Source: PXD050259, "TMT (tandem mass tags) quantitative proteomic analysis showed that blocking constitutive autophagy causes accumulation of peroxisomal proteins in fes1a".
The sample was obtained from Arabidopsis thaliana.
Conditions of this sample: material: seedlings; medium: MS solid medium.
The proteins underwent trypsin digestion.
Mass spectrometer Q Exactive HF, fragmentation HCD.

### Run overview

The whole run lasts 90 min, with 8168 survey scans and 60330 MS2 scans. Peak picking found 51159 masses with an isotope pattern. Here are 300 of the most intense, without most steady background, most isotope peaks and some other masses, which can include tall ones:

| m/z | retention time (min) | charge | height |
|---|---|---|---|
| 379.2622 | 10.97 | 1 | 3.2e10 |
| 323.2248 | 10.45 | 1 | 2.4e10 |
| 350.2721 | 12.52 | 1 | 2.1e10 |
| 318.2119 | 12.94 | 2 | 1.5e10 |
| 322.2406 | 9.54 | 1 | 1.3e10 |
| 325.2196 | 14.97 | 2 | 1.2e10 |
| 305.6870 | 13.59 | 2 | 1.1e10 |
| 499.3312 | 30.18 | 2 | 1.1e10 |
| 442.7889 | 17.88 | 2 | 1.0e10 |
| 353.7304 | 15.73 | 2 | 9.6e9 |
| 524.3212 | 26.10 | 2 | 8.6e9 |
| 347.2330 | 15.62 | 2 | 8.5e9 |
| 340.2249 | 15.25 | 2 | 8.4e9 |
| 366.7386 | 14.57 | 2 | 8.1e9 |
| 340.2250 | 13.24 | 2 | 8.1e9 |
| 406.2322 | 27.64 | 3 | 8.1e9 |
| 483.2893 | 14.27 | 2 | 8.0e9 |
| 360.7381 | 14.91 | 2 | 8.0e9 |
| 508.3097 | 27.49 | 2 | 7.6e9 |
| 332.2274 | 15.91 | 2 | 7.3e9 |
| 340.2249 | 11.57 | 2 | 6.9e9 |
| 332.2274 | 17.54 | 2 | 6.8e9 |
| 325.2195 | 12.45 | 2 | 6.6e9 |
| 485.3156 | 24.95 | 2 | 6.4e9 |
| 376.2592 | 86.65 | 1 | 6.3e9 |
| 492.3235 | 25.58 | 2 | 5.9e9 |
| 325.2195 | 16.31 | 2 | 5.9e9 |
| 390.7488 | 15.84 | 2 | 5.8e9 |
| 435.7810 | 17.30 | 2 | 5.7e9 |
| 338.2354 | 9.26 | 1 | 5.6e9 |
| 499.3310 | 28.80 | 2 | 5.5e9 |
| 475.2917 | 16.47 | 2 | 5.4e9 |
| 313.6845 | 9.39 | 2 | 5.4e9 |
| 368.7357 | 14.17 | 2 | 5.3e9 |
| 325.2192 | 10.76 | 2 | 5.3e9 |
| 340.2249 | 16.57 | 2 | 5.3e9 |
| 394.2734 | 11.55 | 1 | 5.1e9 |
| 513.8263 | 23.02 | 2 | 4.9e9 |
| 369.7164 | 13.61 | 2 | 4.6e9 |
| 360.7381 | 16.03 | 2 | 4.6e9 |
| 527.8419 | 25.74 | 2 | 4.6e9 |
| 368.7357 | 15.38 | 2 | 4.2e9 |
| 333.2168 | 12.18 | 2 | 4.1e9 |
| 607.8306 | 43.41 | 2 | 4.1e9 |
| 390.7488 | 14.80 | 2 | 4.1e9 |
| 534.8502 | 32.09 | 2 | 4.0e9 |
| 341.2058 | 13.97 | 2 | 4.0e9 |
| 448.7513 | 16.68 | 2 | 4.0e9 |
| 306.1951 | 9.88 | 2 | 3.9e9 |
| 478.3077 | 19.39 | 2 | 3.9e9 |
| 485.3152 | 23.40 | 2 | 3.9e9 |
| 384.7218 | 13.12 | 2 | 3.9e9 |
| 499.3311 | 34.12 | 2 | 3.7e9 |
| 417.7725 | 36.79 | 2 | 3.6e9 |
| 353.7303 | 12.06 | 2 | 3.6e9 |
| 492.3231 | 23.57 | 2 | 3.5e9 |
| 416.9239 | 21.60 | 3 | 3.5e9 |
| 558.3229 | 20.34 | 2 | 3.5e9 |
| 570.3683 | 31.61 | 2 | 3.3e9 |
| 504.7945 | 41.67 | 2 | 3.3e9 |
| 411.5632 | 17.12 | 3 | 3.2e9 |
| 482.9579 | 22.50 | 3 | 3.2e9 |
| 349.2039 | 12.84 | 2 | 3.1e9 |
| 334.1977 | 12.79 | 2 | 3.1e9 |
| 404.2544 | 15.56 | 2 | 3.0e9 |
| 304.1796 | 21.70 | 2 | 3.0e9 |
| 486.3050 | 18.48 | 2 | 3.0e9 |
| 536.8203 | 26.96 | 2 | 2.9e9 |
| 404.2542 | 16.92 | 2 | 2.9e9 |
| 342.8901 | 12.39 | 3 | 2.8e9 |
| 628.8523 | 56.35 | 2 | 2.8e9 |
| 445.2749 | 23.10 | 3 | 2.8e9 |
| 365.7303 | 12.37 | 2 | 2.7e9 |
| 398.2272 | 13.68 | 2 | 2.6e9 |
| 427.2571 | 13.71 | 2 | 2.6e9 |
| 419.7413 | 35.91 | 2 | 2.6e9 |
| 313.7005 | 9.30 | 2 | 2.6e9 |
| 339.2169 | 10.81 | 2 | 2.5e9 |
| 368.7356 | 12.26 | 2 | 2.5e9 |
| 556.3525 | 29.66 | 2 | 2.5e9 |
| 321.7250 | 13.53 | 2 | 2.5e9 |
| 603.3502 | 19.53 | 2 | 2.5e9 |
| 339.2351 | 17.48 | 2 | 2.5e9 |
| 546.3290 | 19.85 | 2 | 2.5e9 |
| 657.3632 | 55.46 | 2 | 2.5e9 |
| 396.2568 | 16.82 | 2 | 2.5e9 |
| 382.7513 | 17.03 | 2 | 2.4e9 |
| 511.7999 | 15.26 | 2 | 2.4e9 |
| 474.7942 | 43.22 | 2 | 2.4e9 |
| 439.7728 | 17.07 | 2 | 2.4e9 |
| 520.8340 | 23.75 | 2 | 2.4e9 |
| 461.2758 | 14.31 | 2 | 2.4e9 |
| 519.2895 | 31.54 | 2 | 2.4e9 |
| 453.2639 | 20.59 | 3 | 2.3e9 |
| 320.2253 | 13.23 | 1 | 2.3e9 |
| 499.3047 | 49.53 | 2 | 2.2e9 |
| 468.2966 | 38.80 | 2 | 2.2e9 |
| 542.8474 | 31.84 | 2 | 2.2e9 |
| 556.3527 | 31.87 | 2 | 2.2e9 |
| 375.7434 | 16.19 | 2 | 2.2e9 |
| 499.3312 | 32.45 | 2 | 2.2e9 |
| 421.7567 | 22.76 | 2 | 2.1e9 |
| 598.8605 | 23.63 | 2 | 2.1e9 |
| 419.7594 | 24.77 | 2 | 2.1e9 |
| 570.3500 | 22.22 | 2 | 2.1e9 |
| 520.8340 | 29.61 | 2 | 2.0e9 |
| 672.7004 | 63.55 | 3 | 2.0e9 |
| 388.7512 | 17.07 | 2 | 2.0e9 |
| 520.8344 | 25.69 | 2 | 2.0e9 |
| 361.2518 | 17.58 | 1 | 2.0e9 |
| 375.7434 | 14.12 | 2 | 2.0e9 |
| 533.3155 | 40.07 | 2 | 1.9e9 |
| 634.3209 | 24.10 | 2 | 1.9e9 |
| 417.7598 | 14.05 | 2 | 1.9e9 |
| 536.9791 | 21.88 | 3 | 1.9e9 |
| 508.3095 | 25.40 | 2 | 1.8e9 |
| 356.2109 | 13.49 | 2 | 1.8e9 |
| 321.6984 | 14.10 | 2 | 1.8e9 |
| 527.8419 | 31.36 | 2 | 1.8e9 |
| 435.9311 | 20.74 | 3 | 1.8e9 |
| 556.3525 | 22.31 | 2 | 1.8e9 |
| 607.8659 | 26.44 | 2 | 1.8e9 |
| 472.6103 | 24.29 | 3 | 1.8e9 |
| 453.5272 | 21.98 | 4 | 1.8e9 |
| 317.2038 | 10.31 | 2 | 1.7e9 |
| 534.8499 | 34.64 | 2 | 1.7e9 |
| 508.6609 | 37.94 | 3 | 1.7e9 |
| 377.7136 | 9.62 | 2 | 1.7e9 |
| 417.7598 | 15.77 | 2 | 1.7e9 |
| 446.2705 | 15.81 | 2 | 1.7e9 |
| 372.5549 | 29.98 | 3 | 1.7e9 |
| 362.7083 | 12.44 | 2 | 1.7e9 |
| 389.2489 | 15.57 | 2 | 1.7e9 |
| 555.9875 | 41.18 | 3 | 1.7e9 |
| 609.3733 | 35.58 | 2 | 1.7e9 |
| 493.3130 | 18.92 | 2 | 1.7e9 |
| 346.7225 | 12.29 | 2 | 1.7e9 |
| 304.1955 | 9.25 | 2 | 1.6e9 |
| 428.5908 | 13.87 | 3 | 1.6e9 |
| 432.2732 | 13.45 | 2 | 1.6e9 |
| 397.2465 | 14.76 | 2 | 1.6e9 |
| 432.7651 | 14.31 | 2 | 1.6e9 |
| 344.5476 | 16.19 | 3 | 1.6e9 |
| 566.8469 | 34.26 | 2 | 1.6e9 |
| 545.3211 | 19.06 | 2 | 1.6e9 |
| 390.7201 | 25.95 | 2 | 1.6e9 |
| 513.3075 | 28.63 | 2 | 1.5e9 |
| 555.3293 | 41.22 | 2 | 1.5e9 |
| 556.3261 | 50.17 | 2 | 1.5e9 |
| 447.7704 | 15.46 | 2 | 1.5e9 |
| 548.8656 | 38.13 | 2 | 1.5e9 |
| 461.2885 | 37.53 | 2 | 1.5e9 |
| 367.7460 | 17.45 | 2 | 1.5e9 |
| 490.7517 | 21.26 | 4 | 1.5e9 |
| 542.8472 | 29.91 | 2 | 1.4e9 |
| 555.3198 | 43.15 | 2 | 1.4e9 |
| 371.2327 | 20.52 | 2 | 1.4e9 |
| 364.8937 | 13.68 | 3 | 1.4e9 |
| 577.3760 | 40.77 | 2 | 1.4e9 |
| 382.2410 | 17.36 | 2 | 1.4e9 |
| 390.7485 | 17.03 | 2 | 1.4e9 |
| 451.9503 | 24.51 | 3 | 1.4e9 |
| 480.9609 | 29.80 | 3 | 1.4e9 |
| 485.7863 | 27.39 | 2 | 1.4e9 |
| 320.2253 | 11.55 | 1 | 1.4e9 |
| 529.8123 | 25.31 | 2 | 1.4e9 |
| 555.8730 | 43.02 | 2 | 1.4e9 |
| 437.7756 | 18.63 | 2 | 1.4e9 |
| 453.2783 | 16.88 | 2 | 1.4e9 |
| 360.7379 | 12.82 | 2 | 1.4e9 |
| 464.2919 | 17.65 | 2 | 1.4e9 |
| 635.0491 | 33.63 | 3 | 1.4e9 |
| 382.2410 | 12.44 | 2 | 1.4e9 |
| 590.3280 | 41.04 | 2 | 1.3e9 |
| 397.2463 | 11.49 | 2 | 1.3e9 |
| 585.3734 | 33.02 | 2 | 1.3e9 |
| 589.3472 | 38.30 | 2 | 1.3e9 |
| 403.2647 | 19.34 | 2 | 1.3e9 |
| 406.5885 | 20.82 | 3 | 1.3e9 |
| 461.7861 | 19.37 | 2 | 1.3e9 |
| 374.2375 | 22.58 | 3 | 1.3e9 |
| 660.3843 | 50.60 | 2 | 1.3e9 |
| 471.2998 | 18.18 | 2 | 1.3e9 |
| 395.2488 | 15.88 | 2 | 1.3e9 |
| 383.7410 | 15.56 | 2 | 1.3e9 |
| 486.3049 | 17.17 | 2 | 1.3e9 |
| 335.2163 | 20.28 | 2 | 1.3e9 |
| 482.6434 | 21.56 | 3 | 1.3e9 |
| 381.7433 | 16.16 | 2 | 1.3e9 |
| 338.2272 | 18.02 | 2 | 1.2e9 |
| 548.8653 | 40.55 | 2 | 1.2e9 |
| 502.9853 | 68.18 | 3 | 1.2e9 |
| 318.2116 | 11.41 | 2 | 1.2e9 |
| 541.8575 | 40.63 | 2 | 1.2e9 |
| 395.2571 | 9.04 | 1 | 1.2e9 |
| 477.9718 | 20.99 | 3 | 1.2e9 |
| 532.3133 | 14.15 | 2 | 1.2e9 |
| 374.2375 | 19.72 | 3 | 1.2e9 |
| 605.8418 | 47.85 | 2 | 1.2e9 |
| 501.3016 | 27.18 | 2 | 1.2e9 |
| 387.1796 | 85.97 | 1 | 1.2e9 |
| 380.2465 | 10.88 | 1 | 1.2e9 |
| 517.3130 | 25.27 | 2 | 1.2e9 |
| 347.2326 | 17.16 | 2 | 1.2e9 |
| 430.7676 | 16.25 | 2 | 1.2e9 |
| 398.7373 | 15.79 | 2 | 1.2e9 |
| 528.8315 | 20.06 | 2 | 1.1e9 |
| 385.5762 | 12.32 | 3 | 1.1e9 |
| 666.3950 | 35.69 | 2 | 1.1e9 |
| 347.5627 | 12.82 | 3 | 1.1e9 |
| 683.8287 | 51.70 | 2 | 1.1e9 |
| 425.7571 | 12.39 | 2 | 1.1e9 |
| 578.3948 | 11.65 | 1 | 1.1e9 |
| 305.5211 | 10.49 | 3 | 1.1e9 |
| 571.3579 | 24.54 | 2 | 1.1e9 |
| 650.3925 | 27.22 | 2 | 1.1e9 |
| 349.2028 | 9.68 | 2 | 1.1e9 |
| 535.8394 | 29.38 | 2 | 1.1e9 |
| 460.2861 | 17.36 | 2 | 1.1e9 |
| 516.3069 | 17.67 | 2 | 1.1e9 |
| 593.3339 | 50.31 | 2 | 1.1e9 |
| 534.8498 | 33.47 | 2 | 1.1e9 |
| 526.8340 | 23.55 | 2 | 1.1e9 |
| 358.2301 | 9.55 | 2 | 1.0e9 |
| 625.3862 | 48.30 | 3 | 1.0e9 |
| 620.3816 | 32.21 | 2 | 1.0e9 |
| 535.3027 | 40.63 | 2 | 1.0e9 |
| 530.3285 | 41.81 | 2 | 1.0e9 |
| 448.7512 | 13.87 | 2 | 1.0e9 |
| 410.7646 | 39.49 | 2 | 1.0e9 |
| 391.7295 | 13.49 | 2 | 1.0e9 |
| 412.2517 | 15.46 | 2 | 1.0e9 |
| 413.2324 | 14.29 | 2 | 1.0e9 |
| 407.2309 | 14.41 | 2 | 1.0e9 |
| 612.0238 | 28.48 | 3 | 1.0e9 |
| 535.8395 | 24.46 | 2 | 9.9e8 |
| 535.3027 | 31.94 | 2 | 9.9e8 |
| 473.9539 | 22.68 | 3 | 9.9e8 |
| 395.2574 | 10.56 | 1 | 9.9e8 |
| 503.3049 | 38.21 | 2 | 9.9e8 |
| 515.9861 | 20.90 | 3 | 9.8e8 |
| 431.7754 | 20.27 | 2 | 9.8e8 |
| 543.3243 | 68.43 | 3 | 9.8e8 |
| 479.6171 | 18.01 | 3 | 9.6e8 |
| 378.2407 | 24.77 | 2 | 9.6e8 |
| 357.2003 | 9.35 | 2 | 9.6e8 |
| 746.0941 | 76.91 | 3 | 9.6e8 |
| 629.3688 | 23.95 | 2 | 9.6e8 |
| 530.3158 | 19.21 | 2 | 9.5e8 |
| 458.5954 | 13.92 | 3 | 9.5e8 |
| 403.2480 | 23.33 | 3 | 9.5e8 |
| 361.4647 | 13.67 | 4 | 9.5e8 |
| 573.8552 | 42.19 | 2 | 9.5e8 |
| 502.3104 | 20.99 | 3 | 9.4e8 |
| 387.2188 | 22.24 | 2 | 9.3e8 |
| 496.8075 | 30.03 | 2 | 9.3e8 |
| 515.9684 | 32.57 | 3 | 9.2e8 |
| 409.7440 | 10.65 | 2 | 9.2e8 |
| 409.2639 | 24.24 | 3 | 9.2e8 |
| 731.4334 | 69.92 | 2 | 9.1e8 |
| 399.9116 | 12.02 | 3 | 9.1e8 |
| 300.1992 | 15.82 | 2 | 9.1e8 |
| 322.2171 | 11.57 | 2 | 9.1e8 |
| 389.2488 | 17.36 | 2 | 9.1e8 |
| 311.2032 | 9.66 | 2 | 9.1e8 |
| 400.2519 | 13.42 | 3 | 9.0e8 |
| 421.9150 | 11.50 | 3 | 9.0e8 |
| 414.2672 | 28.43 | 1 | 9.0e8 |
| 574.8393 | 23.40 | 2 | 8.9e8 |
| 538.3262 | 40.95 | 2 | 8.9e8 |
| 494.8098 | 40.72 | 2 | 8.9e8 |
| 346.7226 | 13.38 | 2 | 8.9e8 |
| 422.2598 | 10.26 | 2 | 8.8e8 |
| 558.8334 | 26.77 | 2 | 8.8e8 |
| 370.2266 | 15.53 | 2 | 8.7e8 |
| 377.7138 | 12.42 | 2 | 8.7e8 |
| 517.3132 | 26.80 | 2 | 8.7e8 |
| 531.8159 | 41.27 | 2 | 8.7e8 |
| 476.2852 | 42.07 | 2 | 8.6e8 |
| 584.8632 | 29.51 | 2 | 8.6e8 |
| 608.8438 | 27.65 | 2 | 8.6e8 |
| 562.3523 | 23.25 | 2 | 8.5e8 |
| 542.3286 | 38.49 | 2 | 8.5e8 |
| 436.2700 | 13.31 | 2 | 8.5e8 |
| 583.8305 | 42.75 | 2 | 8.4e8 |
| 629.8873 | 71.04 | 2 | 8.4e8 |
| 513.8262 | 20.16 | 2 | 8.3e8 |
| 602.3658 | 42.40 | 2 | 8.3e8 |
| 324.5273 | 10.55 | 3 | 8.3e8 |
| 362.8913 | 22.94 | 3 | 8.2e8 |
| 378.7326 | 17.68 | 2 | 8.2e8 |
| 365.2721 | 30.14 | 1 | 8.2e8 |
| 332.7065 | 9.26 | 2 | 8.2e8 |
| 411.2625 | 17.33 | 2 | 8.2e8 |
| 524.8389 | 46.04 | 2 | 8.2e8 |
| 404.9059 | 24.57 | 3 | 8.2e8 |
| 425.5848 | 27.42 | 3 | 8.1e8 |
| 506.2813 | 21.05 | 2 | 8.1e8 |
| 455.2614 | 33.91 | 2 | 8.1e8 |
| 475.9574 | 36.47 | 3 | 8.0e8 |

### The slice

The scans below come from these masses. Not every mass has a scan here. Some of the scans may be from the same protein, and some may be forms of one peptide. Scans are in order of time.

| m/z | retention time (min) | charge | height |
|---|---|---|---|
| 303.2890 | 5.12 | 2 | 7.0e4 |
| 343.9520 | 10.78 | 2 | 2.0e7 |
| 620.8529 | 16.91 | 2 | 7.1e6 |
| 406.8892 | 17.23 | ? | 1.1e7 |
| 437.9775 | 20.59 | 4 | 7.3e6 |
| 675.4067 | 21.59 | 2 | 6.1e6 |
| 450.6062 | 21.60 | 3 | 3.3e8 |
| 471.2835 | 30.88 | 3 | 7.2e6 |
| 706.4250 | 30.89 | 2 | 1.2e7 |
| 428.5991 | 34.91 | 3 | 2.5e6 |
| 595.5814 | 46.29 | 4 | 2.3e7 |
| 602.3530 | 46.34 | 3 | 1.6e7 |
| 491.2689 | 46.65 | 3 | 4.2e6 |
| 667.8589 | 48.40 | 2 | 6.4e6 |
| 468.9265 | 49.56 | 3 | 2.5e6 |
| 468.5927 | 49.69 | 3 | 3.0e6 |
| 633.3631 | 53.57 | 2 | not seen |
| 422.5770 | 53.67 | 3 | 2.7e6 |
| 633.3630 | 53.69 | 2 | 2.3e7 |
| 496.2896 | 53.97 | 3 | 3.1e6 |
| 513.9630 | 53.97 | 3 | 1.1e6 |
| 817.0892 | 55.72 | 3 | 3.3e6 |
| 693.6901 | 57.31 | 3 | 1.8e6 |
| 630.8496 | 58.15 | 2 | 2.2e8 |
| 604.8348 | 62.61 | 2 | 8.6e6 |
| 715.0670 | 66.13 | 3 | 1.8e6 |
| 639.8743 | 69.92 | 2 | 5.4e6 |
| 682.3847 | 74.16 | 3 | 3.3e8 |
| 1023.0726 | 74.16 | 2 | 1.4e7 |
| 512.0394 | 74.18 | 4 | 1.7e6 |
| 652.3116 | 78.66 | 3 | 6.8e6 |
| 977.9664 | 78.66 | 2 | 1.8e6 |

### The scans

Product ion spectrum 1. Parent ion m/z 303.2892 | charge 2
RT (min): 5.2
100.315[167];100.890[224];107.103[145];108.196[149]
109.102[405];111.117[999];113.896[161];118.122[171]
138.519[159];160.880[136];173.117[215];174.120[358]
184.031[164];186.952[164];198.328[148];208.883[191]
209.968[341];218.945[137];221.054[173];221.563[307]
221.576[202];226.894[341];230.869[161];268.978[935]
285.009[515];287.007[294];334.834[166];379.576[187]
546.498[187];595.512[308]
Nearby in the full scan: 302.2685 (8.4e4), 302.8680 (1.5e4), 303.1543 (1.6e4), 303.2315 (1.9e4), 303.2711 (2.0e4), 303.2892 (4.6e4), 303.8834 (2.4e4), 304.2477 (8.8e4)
Leading candidate: no peptide assigned

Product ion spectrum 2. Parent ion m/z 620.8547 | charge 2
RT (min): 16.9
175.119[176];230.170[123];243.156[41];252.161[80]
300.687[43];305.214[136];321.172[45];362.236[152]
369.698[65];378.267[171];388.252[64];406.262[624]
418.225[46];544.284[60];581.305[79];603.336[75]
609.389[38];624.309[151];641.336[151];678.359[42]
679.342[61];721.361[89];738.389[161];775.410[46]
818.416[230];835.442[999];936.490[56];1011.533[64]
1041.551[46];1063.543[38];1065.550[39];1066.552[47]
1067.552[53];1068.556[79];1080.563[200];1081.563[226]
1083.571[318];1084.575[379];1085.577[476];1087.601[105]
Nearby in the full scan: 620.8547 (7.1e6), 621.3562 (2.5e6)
Leading candidate: [+304.2071]-TPPPPGQSR (0.99)
Protein: Uncharacterized protein F15B8.20 (F15B8.20, Q9SVZ3)
Peak assignments:
175.119 y1
305.214 tag ion
321.172 y6 2+
369.698 y7 2+
378.267 a1
406.262 b1
418.225 y8 2+
544.284 y5
624.309 y6-NH3
641.336 y6
721.361 y7-NH3
738.389 y7
818.416 y8-NH3
835.442 y8

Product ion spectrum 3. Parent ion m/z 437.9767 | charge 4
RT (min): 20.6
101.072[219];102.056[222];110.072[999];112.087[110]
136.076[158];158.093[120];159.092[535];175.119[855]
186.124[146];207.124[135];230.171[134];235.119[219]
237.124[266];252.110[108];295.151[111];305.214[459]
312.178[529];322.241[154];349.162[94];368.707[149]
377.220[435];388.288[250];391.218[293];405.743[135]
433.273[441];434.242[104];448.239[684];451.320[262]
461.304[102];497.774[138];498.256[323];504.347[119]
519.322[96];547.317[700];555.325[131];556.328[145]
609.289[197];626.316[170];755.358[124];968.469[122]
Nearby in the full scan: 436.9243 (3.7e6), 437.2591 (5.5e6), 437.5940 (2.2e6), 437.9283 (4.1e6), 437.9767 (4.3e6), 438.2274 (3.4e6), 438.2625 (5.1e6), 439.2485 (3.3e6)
Leading candidate: [+304.2071]-QNPHNVEQWHR (0.99)
Protein: Uncharacterized protein (At5g28740, A0A178ULT4)
Peak assignments:
101.072 immonium Q
102.056 immonium E
110.072 immonium H
112.087 immonium R-NH3
158.093 y1-NH3
159.092 immonium W
175.119 y1
207.124 internal-PH-CO
235.119 internal-PH
252.110 internal-HN
295.151 y2-NH3
305.214 tag ion
312.178 y2
349.162 internal-NPH
391.218 b4 2+
433.273 b1
448.239 b5 2+
497.774 b6 2+
498.256 y3
519.322 a2
547.317 b2
609.289 y4-NH3
626.316 y4
755.358 y5
968.469 y7

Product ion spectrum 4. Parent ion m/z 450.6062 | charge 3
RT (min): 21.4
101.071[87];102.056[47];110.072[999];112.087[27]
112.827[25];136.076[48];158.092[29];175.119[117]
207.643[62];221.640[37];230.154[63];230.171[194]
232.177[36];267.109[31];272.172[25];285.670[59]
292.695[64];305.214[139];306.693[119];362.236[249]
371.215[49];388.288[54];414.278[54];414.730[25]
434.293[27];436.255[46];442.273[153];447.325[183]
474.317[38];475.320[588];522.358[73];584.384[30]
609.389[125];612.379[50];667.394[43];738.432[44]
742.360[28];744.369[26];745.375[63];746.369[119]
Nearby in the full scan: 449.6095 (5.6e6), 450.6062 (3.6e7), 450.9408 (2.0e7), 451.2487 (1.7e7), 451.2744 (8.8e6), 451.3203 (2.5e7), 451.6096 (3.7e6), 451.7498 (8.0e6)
Leading candidate: [+304.2071]-GLHESAK[+304.2071] (0.98)
Protein: Small ribosomal subunit protein eS12y (RPS12C, Q9SKZ3)
Peak assignments:
102.056 immonium E
110.072 immonium H
267.109 internal-HE
305.214 tag ion
306.693 b3 2+
362.236 b1
371.215 b4 2+
414.730 b5 2+
434.293 y1-NH3
447.325 a2
475.320 b2
522.358 y2
584.384 a3
609.389 y3
612.379 b3
738.432 y4

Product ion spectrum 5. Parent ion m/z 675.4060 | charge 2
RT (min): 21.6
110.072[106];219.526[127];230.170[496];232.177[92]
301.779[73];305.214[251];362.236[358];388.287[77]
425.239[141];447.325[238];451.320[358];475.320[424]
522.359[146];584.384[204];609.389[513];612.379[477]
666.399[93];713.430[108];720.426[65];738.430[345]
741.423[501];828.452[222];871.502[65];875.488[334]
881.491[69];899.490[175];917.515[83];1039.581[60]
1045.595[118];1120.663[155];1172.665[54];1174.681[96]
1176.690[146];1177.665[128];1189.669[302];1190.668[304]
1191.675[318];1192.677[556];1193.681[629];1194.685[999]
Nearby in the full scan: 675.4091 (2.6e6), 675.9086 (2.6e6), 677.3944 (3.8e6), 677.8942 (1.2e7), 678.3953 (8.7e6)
The same neutral mass as scan 4, at another charge and at about the same time. Shared peaks include that scan's b1, b2, b3, y2, y3 and y4.
Leading candidate: [+304.2071]-GLHESAK[+304.2071] (0.99)
Protein: Small ribosomal subunit protein eS12y (RPS12C, Q9SKZ3)
Peak assignments:
110.072 immonium H
305.214 tag ion
362.236 b1
447.325 a2
451.320 y1
475.320 b2
522.359 y2
584.384 a3
609.389 y3
612.379 b3
666.399 precursor-H2O 2+
713.430 a4
720.426 y4-H2O
738.430 y4
741.423 b4
828.452 b5
875.488 y5
899.490 b6

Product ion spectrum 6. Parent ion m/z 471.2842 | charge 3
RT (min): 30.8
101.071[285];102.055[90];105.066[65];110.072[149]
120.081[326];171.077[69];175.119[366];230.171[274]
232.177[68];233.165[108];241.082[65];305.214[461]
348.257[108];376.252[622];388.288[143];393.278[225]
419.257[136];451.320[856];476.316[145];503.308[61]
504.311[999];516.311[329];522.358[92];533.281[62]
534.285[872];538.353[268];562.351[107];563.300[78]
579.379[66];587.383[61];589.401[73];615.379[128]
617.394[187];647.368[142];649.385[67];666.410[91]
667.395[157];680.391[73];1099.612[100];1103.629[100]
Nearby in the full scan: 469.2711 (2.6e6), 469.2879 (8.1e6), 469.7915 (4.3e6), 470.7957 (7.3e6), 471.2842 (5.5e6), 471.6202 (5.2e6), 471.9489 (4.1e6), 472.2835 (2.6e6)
Leading candidate: [+304.2071]-AQLQESK[+304.2071] (0.99)
Protein: Syntaxin-22 (SYP22, P93654)
Peak assignments:
101.071 immonium Q
102.055 immonium E
305.214 tag ion
348.257 a1
376.252 b1
451.320 y1
476.316 a2
504.311 b2
538.353 y2
589.401 a3
617.394 b3
649.385 y3-H2O
667.395 y3

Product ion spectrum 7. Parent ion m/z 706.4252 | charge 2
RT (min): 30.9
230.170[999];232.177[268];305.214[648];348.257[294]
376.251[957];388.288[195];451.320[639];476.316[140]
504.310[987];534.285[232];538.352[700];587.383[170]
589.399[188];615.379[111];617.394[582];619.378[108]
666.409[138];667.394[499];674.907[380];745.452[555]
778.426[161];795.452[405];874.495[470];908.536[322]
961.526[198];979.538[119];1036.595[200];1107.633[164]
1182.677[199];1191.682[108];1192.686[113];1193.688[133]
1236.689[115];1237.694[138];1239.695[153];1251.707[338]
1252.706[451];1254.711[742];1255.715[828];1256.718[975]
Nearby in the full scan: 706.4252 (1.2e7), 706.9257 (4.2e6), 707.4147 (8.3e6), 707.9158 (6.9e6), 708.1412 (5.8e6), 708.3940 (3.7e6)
The same neutral mass as scan 6, in a different charge state and at about the same time. Shared peaks include that scan's b1, b2, b3, y1, y2 and y3.
Leading candidate: [+304.2071]-AQLQESK[+304.2071] (0.99)
Protein: Syntaxin-22 (SYP22, P93654)
Peak assignments:
305.214 tag ion
348.257 a1
376.251 b1
451.320 y1
476.316 a2
504.310 b2
538.352 y2
589.399 a3
617.394 b3
667.394 y3
745.452 b4
778.426 y4-NH3
795.452 y4
874.495 b5
908.536 y5
961.526 b6
1036.595 y6

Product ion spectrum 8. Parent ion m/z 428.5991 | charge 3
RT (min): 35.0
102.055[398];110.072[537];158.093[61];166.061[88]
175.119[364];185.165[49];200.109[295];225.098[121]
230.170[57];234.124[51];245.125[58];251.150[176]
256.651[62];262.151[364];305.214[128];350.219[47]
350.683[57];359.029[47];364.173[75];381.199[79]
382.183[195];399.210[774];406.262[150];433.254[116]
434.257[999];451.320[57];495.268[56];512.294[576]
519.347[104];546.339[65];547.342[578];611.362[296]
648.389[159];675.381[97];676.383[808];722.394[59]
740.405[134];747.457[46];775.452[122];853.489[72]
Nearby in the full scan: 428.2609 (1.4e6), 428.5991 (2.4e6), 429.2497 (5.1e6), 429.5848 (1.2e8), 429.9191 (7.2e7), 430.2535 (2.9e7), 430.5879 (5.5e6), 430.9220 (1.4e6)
Leading candidate: none found
Several fragments fit a peptide of similar m/z: [+304.2071]-ELEVIHSR (3+), giving y1 175.119, y2 262.151, y3 399.210, y4 512.294, b2 547.342, y5 611.362, b3 676.383, y6 740.405, b4 775.452, y7 853.489

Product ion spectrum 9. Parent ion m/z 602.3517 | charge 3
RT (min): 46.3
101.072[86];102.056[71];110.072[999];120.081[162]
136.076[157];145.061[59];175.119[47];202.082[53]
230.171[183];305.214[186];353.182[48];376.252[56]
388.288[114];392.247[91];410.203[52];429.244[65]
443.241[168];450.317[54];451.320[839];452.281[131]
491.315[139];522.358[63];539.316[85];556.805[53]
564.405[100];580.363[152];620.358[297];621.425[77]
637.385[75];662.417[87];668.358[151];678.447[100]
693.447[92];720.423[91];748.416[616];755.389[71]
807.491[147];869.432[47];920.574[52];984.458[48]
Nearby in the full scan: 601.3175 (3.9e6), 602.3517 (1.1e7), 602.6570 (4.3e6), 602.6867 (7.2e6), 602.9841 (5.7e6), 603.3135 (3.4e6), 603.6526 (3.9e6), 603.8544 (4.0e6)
Leading candidate: [+304.2071]-SVEQHLNLEK[+304.2071] (0.99)
Protein: 7-hydroxymethyl chlorophyll a reductase, chloroplastic (HCAR, Q8GS60)
Peak assignments:
101.072 immonium Q
102.056 immonium E
110.072 immonium H
305.214 tag ion
392.247 b1
443.241 b5 2+
451.320 y1
452.281 y5-NH3 2+
491.315 b2
556.805 b7 2+
580.363 y2
620.358 b3
693.447 y3
720.423 a4
748.416 b4
807.491 y4
920.574 y5
Probably co-isolated: [+304.2071]-FSESGGDGSGGIK[+304.2071] (3+), giving b2 539.316, y2 564.405, y3 621.425, b3 668.358, y4 678.447, b4 755.389, b6 869.432, b7 984.458

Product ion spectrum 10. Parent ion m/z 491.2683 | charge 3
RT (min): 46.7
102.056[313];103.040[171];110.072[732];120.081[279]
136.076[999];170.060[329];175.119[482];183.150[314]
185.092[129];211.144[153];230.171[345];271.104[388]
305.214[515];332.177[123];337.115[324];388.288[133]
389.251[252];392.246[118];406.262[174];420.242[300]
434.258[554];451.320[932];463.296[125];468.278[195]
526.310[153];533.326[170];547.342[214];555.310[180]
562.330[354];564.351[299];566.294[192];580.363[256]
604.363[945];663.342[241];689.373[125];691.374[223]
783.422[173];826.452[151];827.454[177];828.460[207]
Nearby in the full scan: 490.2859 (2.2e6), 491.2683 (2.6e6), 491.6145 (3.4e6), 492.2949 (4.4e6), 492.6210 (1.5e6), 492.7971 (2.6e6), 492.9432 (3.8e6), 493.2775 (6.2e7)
Leading candidate: [+304.2071]-YSLDYHTIR (0.99)
Protein: 7-hydroxymethyl chlorophyll a reductase, chloroplastic (HCAR, Q8GS60)
Peak assignments:
110.072 immonium H
136.076 immonium Y
175.119 y1
305.214 tag ion
389.251 y3
468.278 b1
526.310 y4
555.310 b2
689.373 y5
783.422 b4

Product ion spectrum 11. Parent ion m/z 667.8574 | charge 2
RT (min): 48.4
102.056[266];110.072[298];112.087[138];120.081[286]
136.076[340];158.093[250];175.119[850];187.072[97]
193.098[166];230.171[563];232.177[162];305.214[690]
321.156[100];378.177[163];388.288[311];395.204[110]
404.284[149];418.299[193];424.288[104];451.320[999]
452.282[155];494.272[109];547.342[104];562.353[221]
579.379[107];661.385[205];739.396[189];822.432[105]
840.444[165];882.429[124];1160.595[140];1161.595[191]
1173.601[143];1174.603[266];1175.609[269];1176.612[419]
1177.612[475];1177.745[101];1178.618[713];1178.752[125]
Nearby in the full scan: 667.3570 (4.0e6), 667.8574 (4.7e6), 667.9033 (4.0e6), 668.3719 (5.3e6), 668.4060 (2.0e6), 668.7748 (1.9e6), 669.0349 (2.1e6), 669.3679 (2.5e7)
Leading candidate: [+304.2071]-FSEATVGYR as its M+1 isotope (0.99)
Protein: Glycerol-3-phosphate dehydrogenase [NAD(+)] 1, chloroplastic (DHAPRD, Q9SCX9)
Peak assignments:
102.056 immonium E
112.087 immonium R-NH3
120.081 immonium F
136.076 immonium Y
158.093 y1-NH3
175.119 y1
305.214 tag ion
321.156 y2-NH3
378.177 y3-NH3
395.204 y3
424.288 a1
452.282 b1
494.272 y4
739.396 b4
822.432 b5-H2O
840.444 b5
882.429 y8

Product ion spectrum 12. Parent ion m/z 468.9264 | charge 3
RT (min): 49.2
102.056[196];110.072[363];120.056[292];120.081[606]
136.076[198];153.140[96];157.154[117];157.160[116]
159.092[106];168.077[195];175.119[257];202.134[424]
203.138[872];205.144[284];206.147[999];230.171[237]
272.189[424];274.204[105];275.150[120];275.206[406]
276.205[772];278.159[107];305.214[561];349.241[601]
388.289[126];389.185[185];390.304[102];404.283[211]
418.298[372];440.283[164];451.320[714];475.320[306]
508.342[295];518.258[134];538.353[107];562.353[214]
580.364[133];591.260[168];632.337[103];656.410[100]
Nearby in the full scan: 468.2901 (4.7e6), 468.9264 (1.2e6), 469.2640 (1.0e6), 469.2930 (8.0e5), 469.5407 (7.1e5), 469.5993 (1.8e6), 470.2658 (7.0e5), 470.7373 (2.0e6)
Leading candidate: [+304.2071]-LPSFHDEVR as its M+1 isotope (0.30) or another sequence or form (0.70)
Protein: Glycerol-3-phosphate dehydrogenase [NAD(+)] 1, chloroplastic (DHAPRD, Q9SCX9), if the peptide is right
Peak assignments:
102.056 immonium E
110.072 immonium H
120.081 immonium F
175.119 y1
305.214 tag ion
390.304 a1
418.298 b1
518.258 y4

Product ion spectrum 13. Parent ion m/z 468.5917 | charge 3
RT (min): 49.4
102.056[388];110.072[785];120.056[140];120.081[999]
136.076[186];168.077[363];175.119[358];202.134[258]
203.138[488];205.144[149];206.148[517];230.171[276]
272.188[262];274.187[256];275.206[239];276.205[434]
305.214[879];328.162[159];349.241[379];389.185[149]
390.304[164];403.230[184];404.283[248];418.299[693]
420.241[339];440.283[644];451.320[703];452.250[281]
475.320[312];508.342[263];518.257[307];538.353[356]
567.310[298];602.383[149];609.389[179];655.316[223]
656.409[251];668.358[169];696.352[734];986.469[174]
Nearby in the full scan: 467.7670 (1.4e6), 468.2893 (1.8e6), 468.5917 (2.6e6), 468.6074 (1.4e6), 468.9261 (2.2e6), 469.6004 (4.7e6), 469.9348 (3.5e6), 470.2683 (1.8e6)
Leading candidate: [+304.2071]-LPSFHDEVR (0.99)
Protein: Glycerol-3-phosphate dehydrogenase [NAD(+)] 1, chloroplastic (DHAPRD, Q9SCX9)
Peak assignments:
102.056 immonium E
110.072 immonium H
120.081 immonium F
175.119 y1
274.187 y2
305.214 tag ion
328.162 y5 2+
390.304 a1
403.230 y3
418.299 b1
518.257 y4
602.383 b3
655.316 y5
986.469 y8

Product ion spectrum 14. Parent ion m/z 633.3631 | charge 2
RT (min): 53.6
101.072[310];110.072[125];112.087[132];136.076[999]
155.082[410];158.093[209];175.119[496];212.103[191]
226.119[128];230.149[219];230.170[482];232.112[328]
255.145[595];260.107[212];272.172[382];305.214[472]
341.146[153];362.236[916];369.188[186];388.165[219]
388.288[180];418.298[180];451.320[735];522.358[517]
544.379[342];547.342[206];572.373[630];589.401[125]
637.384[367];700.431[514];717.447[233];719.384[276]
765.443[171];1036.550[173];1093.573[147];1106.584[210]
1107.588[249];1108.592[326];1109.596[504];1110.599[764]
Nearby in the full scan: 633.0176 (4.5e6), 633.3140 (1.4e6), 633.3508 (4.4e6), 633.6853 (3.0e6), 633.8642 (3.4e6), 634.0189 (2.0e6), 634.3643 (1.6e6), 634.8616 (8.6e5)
Leading candidate: [+304.2071]-LELGYNPR (0.99)
Protein: RNA helicase (AXX17_At4g38160, A0A178US90)
Peak assignments:
112.087 immonium R-NH3
136.076 immonium Y
158.093 y1-NH3
175.119 y1
255.145 y2-NH3
272.172 y2
305.214 tag ion
369.188 y3-NH3
418.298 b1
547.342 b2
717.447 b4
719.384 y6

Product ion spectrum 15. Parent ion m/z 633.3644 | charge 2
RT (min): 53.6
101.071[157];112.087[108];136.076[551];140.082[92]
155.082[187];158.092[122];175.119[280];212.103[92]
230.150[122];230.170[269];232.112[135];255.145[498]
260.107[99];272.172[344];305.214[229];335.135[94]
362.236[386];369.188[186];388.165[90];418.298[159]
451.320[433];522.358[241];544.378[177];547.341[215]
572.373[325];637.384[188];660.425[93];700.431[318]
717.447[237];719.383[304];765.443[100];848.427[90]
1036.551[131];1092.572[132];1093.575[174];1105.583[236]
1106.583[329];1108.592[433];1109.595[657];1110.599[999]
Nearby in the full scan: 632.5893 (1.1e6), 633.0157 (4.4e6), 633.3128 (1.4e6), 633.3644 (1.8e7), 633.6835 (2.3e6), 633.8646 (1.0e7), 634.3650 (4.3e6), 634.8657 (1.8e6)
The same precursor as scan 14 and at about the same time. Recurring here: that scan's b1, b2, b4, y1, y2 and y6.
Leading candidate: [+304.2071]-LELGYNPR (0.99)
Protein: RNA helicase (AXX17_At4g38160, A0A178US90)
Peak assignments:
112.087 immonium R-NH3
136.076 immonium Y
158.092 y1-NH3
175.119 y1
255.145 y2-NH3
272.172 y2
305.214 tag ion
335.135 internal-GYN
369.188 y3-NH3
418.298 b1
547.341 b2
660.425 b3
717.447 b4
719.383 y6
848.427 y7

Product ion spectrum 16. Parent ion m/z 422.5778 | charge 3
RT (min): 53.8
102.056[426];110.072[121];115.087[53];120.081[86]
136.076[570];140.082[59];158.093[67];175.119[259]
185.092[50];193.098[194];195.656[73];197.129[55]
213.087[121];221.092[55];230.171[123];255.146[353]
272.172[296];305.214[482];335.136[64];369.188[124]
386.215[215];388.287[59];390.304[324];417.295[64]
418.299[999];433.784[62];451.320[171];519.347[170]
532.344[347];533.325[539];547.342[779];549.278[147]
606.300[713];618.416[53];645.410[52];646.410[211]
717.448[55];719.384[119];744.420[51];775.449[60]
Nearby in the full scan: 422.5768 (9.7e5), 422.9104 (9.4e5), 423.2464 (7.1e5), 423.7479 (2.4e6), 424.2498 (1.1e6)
The same neutral mass as scan 14, at another charge and at about the same time. The peaks in common include scan 14's b1, b2, b4, y1, y2 and y6.
Leading candidate: [+304.2071]-LELGYNPR (0.99)
Protein: RNA helicase (AXX17_At4g38160, A0A178US90)
Peak assignments:
102.056 immonium E
136.076 immonium Y
158.093 y1-NH3
175.119 y1
193.098 internal-GY-CO
221.092 internal-GY
255.146 y2-NH3
272.172 y2
305.214 tag ion
335.136 internal-GYN
369.188 y3-NH3
386.215 y3
390.304 a1
418.299 b1
519.347 a2
547.342 b2
549.278 y4
606.300 y5
717.448 b4
719.384 y6

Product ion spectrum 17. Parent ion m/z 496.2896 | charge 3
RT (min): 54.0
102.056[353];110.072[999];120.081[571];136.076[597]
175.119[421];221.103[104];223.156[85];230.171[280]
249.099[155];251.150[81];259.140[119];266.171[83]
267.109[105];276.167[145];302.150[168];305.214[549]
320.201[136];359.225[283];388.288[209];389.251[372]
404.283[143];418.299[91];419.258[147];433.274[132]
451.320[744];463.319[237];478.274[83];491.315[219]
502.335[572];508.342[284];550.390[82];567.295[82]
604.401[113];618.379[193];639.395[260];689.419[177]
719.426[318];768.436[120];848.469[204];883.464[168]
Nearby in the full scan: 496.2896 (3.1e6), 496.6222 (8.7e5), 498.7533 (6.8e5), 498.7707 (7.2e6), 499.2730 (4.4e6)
Leading candidate: [+304.2071]-EVSVESTK[+304.2071] (0.75) or another sequence or form (0.25)
Protein: DUF7890 domain-containing protein (At4g23880, A0A178UY08), if the peptide is right
Peak assignments:
102.056 immonium E
305.214 tag ion
320.201 y3 2+
451.320 y1
639.395 y3
719.426 b4
768.436 y4
848.469 b5

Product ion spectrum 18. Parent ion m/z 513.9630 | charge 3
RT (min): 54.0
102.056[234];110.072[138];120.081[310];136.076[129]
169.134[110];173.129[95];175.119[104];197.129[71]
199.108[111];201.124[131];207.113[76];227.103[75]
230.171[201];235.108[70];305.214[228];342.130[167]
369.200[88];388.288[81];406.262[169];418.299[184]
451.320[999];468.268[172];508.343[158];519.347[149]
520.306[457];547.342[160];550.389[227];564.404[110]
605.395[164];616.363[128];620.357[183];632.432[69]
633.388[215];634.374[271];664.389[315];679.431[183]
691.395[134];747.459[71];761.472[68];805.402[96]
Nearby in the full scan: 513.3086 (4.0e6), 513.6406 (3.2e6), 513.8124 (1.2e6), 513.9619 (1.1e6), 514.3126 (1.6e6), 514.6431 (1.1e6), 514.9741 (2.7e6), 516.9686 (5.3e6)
Leading candidate: [+304.2071]-IESLEPVVHGR (0.99)
Protein: 7-hydroxymethyl chlorophyll a reductase, chloroplastic (HCAR, Q8GS60)
Peak assignments:
102.056 immonium E
110.072 immonium H
175.119 y1
305.214 tag ion
369.200 y3
418.299 b1
468.268 y4
519.347 a2
547.342 b2
616.363 b3-H2O
634.374 b3
664.389 y6
747.459 b4

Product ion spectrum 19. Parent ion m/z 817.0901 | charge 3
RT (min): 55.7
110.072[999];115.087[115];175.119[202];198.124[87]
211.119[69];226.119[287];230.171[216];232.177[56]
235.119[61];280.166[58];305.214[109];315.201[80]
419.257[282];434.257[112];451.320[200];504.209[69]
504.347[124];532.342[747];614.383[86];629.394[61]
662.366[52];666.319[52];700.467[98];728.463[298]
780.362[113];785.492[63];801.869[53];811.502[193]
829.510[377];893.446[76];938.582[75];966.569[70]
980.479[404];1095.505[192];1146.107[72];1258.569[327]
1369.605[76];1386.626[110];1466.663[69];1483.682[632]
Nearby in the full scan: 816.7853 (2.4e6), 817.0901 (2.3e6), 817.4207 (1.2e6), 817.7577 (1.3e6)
Leading candidate: [+304.2071]-NLPVTHPQYDSLNNTFER (0.99)
Protein: Uncharacterized protein (At5g28740, A0A178ULT4)
Peak assignments:
110.072 immonium H
175.119 y1
226.119 y3 2+
235.119 internal-HP
305.214 tag ion
419.257 b1
504.209 internal-PQYD
504.347 a2
532.342 b2
629.394 b3
666.319 y5
700.467 a4
728.463 b4
780.362 y6
801.869 y13-H2O 2+
811.502 b5-H2O
829.510 b5
893.446 y7
966.569 b6
980.479 y8
1095.505 y9
1258.569 y10
1369.605 y11-NH3
1386.626 y11
1466.663 y12-NH3
1483.682 y12

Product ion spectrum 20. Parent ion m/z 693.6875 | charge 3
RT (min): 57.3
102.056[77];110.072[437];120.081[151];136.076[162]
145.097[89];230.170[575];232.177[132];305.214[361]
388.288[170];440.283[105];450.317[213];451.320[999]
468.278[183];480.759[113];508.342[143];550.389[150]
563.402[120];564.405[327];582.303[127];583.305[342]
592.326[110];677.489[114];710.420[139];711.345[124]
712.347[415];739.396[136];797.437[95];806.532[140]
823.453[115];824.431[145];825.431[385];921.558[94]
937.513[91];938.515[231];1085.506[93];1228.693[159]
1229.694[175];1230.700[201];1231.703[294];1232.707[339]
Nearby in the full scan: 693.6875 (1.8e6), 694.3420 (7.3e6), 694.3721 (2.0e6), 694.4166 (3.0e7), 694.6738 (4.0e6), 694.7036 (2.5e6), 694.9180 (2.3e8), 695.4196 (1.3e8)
Leading candidate: [+304.2071]-ELFEHAVSM[+15.9949]APSDAVR (0.25) or [+304.2071]-YDGWNEDSWGIK[+304.2071] as its M+1 isotope (0.20) or another sequence or form (0.55)
Protein: Uncharacterized protein (At5g28740, A0A178ULT4), if the peptide is right
Peak assignments for the first candidate:
102.056 immonium E
110.072 immonium H
120.081 immonium F
305.214 tag ion
480.759 b5 2+
823.453 b4

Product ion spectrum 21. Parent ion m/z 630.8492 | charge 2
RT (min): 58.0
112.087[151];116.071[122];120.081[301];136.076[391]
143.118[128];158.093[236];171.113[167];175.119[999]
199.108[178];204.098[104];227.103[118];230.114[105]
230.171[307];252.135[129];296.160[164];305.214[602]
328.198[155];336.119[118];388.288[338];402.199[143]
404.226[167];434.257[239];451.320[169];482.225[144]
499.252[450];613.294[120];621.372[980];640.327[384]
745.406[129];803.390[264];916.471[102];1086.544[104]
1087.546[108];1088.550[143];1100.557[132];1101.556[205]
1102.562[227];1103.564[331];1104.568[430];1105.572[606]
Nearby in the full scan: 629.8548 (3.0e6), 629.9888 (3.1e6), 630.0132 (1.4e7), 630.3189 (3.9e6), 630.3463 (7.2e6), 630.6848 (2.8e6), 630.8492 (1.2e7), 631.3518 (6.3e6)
Leading candidate: [+304.2071]-YGDYIGIR (0.98)
Protein: PLAT domain-containing protein 2 (PLAT2, Q9SIE7)
Peak assignments:
112.087 immonium R-NH3
136.076 immonium Y
158.093 y1-NH3
175.119 y1
305.214 tag ion
328.198 y3-NH3
336.119 internal-GDY
621.372 y5
640.327 b3
803.390 b4
916.471 b5

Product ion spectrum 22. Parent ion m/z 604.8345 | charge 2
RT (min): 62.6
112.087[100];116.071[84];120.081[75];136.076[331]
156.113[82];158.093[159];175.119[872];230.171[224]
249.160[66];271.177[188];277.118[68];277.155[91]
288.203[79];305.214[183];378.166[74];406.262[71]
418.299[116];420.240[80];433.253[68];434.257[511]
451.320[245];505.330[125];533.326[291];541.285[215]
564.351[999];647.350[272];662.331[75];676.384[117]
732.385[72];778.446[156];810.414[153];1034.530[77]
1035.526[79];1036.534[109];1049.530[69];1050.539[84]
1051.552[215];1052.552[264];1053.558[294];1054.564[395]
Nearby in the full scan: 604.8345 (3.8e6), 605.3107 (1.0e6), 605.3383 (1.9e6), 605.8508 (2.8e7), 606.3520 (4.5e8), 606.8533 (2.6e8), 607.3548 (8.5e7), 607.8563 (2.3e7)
Leading candidate: [+304.2071]-LEELMNR (0.75) or another sequence or form (0.25)
Protein: Uncharacterized protein (At5g28740, A0A178ULT4), if the peptide is right
Peak assignments:
112.087 immonium R-NH3
158.093 y1-NH3
175.119 y1
305.214 tag ion
418.299 b1
662.331 y5
676.384 b3

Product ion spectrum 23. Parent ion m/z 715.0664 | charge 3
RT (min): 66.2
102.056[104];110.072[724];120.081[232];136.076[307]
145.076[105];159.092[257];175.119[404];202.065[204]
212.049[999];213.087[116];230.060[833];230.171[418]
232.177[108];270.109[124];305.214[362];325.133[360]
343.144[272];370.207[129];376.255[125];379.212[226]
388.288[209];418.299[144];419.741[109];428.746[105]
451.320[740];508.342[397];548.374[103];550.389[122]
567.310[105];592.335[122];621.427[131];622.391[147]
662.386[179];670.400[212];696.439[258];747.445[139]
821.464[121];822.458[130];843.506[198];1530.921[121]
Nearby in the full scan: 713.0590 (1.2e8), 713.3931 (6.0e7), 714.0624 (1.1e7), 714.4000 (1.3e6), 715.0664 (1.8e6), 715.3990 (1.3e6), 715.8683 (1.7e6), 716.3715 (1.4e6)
Leading candidate: no confident match

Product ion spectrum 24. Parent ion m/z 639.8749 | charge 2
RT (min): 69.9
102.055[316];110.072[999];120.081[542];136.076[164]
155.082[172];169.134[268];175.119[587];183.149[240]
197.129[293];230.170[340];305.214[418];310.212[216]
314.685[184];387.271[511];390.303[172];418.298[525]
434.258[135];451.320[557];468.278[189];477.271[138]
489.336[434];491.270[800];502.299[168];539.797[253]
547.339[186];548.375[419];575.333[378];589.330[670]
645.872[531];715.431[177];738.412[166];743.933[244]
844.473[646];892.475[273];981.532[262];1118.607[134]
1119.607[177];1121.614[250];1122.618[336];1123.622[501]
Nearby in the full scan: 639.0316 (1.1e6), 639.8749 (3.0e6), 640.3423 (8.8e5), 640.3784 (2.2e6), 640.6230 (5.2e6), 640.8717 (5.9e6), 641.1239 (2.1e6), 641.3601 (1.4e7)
Leading candidate: [+304.2071]-IMVEDIVR (0.99)
Protein: Mitochondrial proton/calcium exchanger protein (C24_LOCUS16242, A0A5S9XMC1)
Peak assignments:
102.055 immonium E
175.119 y1
305.214 tag ion
387.271 y3
390.303 a1
418.298 b1
502.299 y4
892.475 b5

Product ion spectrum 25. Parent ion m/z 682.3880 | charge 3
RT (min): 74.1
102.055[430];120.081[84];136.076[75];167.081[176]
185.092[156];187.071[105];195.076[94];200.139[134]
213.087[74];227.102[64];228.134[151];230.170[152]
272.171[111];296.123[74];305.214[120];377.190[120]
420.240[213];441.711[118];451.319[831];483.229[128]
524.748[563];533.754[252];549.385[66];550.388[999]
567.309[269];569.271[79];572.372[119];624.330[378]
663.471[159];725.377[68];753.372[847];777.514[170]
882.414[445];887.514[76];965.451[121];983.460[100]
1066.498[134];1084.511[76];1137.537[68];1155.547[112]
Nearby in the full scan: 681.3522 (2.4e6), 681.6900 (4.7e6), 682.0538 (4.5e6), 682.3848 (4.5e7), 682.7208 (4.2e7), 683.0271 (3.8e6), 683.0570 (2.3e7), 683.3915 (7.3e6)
Leading candidate: [+304.2071]-DFGEETTALNIVK[+304.2071] (0.99)
Protein: Small ribosomal subunit protein eS12y (RPS12C, Q9SKZ3)
Peak assignments:
102.055 immonium E
120.081 immonium F
187.071 internal-GE
200.139 internal-LN-CO
228.134 internal-LN
305.214 tag ion
420.240 b1
451.319 y1
550.388 y2
567.309 b2
624.330 b3
663.471 y3
725.377 a4
753.372 b4
777.514 y4
882.414 b5
965.451 b6-H2O
983.460 b6
1066.498 b7-H2O
1084.511 b7
1137.537 b8-H2O
1155.547 b8

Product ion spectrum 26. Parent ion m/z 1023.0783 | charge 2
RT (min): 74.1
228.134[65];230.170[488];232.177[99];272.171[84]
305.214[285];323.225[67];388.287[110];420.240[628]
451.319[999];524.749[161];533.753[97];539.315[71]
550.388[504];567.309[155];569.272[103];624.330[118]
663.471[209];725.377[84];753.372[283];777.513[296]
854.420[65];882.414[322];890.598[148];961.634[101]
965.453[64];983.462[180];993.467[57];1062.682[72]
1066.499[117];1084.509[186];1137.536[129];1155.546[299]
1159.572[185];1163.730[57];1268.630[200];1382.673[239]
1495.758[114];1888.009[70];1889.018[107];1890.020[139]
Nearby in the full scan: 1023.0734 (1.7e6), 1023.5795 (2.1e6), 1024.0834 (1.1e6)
The same neutral mass as scan 25, at another charge and at about the same time. The peaks in common include that scan's b5, b6, b7, b8, y1, y2, y3 and y4.
Leading candidate: [+304.2071]-DFGEETTALNIVK[+304.2071] (0.99)
Protein: Small ribosomal subunit protein eS12y (RPS12C, Q9SKZ3)
Peak assignments:
228.134 internal-LN
305.214 tag ion
420.240 b1
451.319 y1
539.315 a2
550.388 y2
567.309 b2
624.330 b3
663.471 y3
725.377 a4
753.372 b4
777.513 y4
854.420 a5
882.414 b5
890.598 y5
961.634 y6
965.453 b6-H2O
983.462 b6
1062.682 y7
1066.499 b7-H2O
1084.509 b7
1137.536 b8-H2O
1155.546 b8
1163.730 y8
1268.630 b9
1382.673 b10
1495.758 b11

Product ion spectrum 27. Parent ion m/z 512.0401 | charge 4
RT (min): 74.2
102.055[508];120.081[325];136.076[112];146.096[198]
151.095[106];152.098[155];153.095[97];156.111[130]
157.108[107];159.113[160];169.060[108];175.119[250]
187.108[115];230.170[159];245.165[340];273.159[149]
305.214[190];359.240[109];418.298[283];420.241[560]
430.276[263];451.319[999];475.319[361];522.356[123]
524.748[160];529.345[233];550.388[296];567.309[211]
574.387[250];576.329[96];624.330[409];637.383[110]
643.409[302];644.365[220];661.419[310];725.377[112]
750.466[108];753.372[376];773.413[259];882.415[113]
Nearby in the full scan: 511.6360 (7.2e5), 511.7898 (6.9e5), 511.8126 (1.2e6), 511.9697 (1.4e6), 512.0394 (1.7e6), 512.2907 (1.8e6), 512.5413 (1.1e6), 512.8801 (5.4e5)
Same neutral mass as scan 26, at another charge and at about the same time. Shared peaks include scan 26's b1, b2, b3, b4, b5, y1 and y2.
Leading candidate: [+304.2071]-DFGEETTALNIVK[+304.2071] (0.99)
Protein: Small ribosomal subunit protein eS12y (RPS12C, Q9SKZ3)
Peak assignments:
102.055 immonium E
120.081 immonium F
305.214 tag ion
420.241 b1
451.319 y1
550.388 y2
567.309 b2
624.330 b3
725.377 a4
753.372 b4
882.415 b5

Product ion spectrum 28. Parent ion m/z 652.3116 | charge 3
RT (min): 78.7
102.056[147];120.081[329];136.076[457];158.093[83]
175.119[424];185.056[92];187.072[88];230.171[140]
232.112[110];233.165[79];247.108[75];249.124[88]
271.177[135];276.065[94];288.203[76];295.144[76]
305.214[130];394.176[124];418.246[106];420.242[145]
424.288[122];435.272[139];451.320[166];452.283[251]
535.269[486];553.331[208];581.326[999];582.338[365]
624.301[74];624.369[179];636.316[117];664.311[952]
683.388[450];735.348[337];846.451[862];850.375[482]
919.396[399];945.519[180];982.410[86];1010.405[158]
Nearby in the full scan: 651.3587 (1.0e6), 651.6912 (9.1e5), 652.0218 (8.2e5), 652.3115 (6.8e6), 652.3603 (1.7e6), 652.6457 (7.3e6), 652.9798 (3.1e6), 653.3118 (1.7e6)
Leading candidate: [+304.2071]-DDEADC[+57.0215]VYTFFLR (0.99)
Protein: PLAT domain-containing protein 2 (PLAT2, Q9SIE7)
Peak assignments:
102.056 immonium E
120.081 immonium F
136.076 immonium Y
158.093 y1-NH3
175.119 y1
187.072 internal-AD
249.124 internal-TF
271.177 y2-NH3
276.065 internal-DC[+57.0215]
288.203 y2
295.144 internal-FF
305.214 tag ion
418.246 y3-NH3
420.242 b1
435.272 y3
535.269 b2
582.338 y4
636.316 a3
664.311 b3
683.388 y5
735.348 b4
846.451 y6
850.375 b5
945.519 y7
982.410 a6
1010.405 b6

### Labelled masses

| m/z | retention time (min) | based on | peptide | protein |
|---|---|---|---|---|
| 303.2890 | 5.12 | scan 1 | unassigned | - |
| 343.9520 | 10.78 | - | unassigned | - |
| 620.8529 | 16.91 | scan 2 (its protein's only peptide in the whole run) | [+304.2071]-TPPPPGQSR | F15B8.20 (rests on one peptide) |
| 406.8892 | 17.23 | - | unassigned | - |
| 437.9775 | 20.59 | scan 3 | [+304.2071]-QNPHNVEQWHR | Uncharacterized protein (A0A178ULT4) |
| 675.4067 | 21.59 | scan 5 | [+304.2071]-GLHESAK[+304.2071] | RPS12C |
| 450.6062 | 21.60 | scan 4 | [+304.2071]-GLHESAK[+304.2071] | RPS12C |
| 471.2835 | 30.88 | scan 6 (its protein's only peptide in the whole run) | [+304.2071]-AQLQESK[+304.2071] | SYP22 (rests on one peptide) |
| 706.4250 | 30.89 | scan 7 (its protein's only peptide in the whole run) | [+304.2071]-AQLQESK[+304.2071] | SYP22 (rests on one peptide) |
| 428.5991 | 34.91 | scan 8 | unassigned | - |
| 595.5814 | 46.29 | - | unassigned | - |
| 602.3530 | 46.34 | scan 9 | [+304.2071]-SVEQHLNLEK[+304.2071] | HCAR |
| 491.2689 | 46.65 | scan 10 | [+304.2071]-YSLDYHTIR | HCAR |
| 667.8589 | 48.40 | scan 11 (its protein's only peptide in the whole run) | [+304.2071]-FSEATVGYR as its M+1 isotope | DHAPRD (rests on one peptide) |
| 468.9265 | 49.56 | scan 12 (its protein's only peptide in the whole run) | [+304.2071]-LPSFHDEVR as its M+1 isotope (only a guess) | DHAPRD, if the peptide is right (rests on one peptide) |
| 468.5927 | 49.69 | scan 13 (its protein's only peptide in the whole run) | [+304.2071]-LPSFHDEVR | DHAPRD (rests on one peptide) |
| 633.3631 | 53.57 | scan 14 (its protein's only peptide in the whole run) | [+304.2071]-LELGYNPR | RNA helicase (A0A178US90) (rests on one peptide) |
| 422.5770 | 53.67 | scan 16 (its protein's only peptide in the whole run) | [+304.2071]-LELGYNPR | RNA helicase (A0A178US90) (rests on one peptide) |
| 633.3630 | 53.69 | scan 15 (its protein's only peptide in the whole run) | [+304.2071]-LELGYNPR | RNA helicase (A0A178US90) (rests on one peptide) |
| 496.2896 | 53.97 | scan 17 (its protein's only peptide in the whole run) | [+304.2071]-EVSVESTK[+304.2071] (uncertain) | DUF7890 domain-containing protein (A0A178UY08), if the peptide is right (rests on one peptide) |
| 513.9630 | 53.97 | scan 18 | [+304.2071]-IESLEPVVHGR | HCAR |
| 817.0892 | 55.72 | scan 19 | [+304.2071]-NLPVTHPQYDSLNNTFER | Uncharacterized protein (A0A178ULT4) |
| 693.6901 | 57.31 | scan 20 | [+304.2071]-ELFEHAVSM[+15.9949]APSDAVR (only a guess) | Uncharacterized protein (A0A178ULT4), if the peptide is right |
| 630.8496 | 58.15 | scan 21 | [+304.2071]-YGDYIGIR | PLAT2 |
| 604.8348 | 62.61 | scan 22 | [+304.2071]-LEELMNR (uncertain) | Uncharacterized protein (A0A178ULT4), if the peptide is right |
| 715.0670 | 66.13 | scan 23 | unassigned | - |
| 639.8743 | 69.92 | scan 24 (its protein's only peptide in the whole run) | [+304.2071]-IMVEDIVR | Mitochondrial proton/calcium exchanger protein (A0A5S9XMC1) (rests on one peptide) |
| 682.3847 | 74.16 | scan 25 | [+304.2071]-DFGEETTALNIVK[+304.2071] | RPS12C |
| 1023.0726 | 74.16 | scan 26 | [+304.2071]-DFGEETTALNIVK[+304.2071] | RPS12C |
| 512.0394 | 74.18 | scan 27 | [+304.2071]-DFGEETTALNIVK[+304.2071] | RPS12C |
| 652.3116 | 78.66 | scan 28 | [+304.2071]-DDEADC[+57.0215]VYTFFLR | PLAT2 |
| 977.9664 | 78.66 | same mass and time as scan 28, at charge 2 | [+304.2071]-DDEADC[+57.0215]VYTFFLR | PLAT2 |

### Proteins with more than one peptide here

- Scans 3 and 19: 2 peptides of Uncharacterized protein (At5g28740, A0A178ULT4). These scans cover residues 76-93 and 380-390 of its 917 residues. Scans 20 and 22 may belong here too.
- Scans 4, 5, 25, 26 and 27: 2 peptides of Small ribosomal subunit protein eS12y (RPS12C, Q9SKZ3). These scans cover residues 47-53 and 126-138 of its 144 residues.
- Scans 9, 10 and 18: 3 peptides of 7-hydroxymethyl chlorophyll a reductase, chloroplastic (HCAR, Q8GS60). These scans cover residues 90-100, 218-227 and 412-420 of its 462 residues.
- Scans 11 and 13: 2 peptides of Glycerol-3-phosphate dehydrogenase [NAD(+)] 1, chloroplastic (DHAPRD, Q9SCX9). These scans cover residues 80-88 and 213-221 of its 400 residues. Scan 12 may belong here too.
- Scans 21 and 28: 2 peptides of PLAT domain-containing protein 2 (PLAT2, Q9SIE7). These scans cover residues 26-38 and 59-66 of its 183 residues.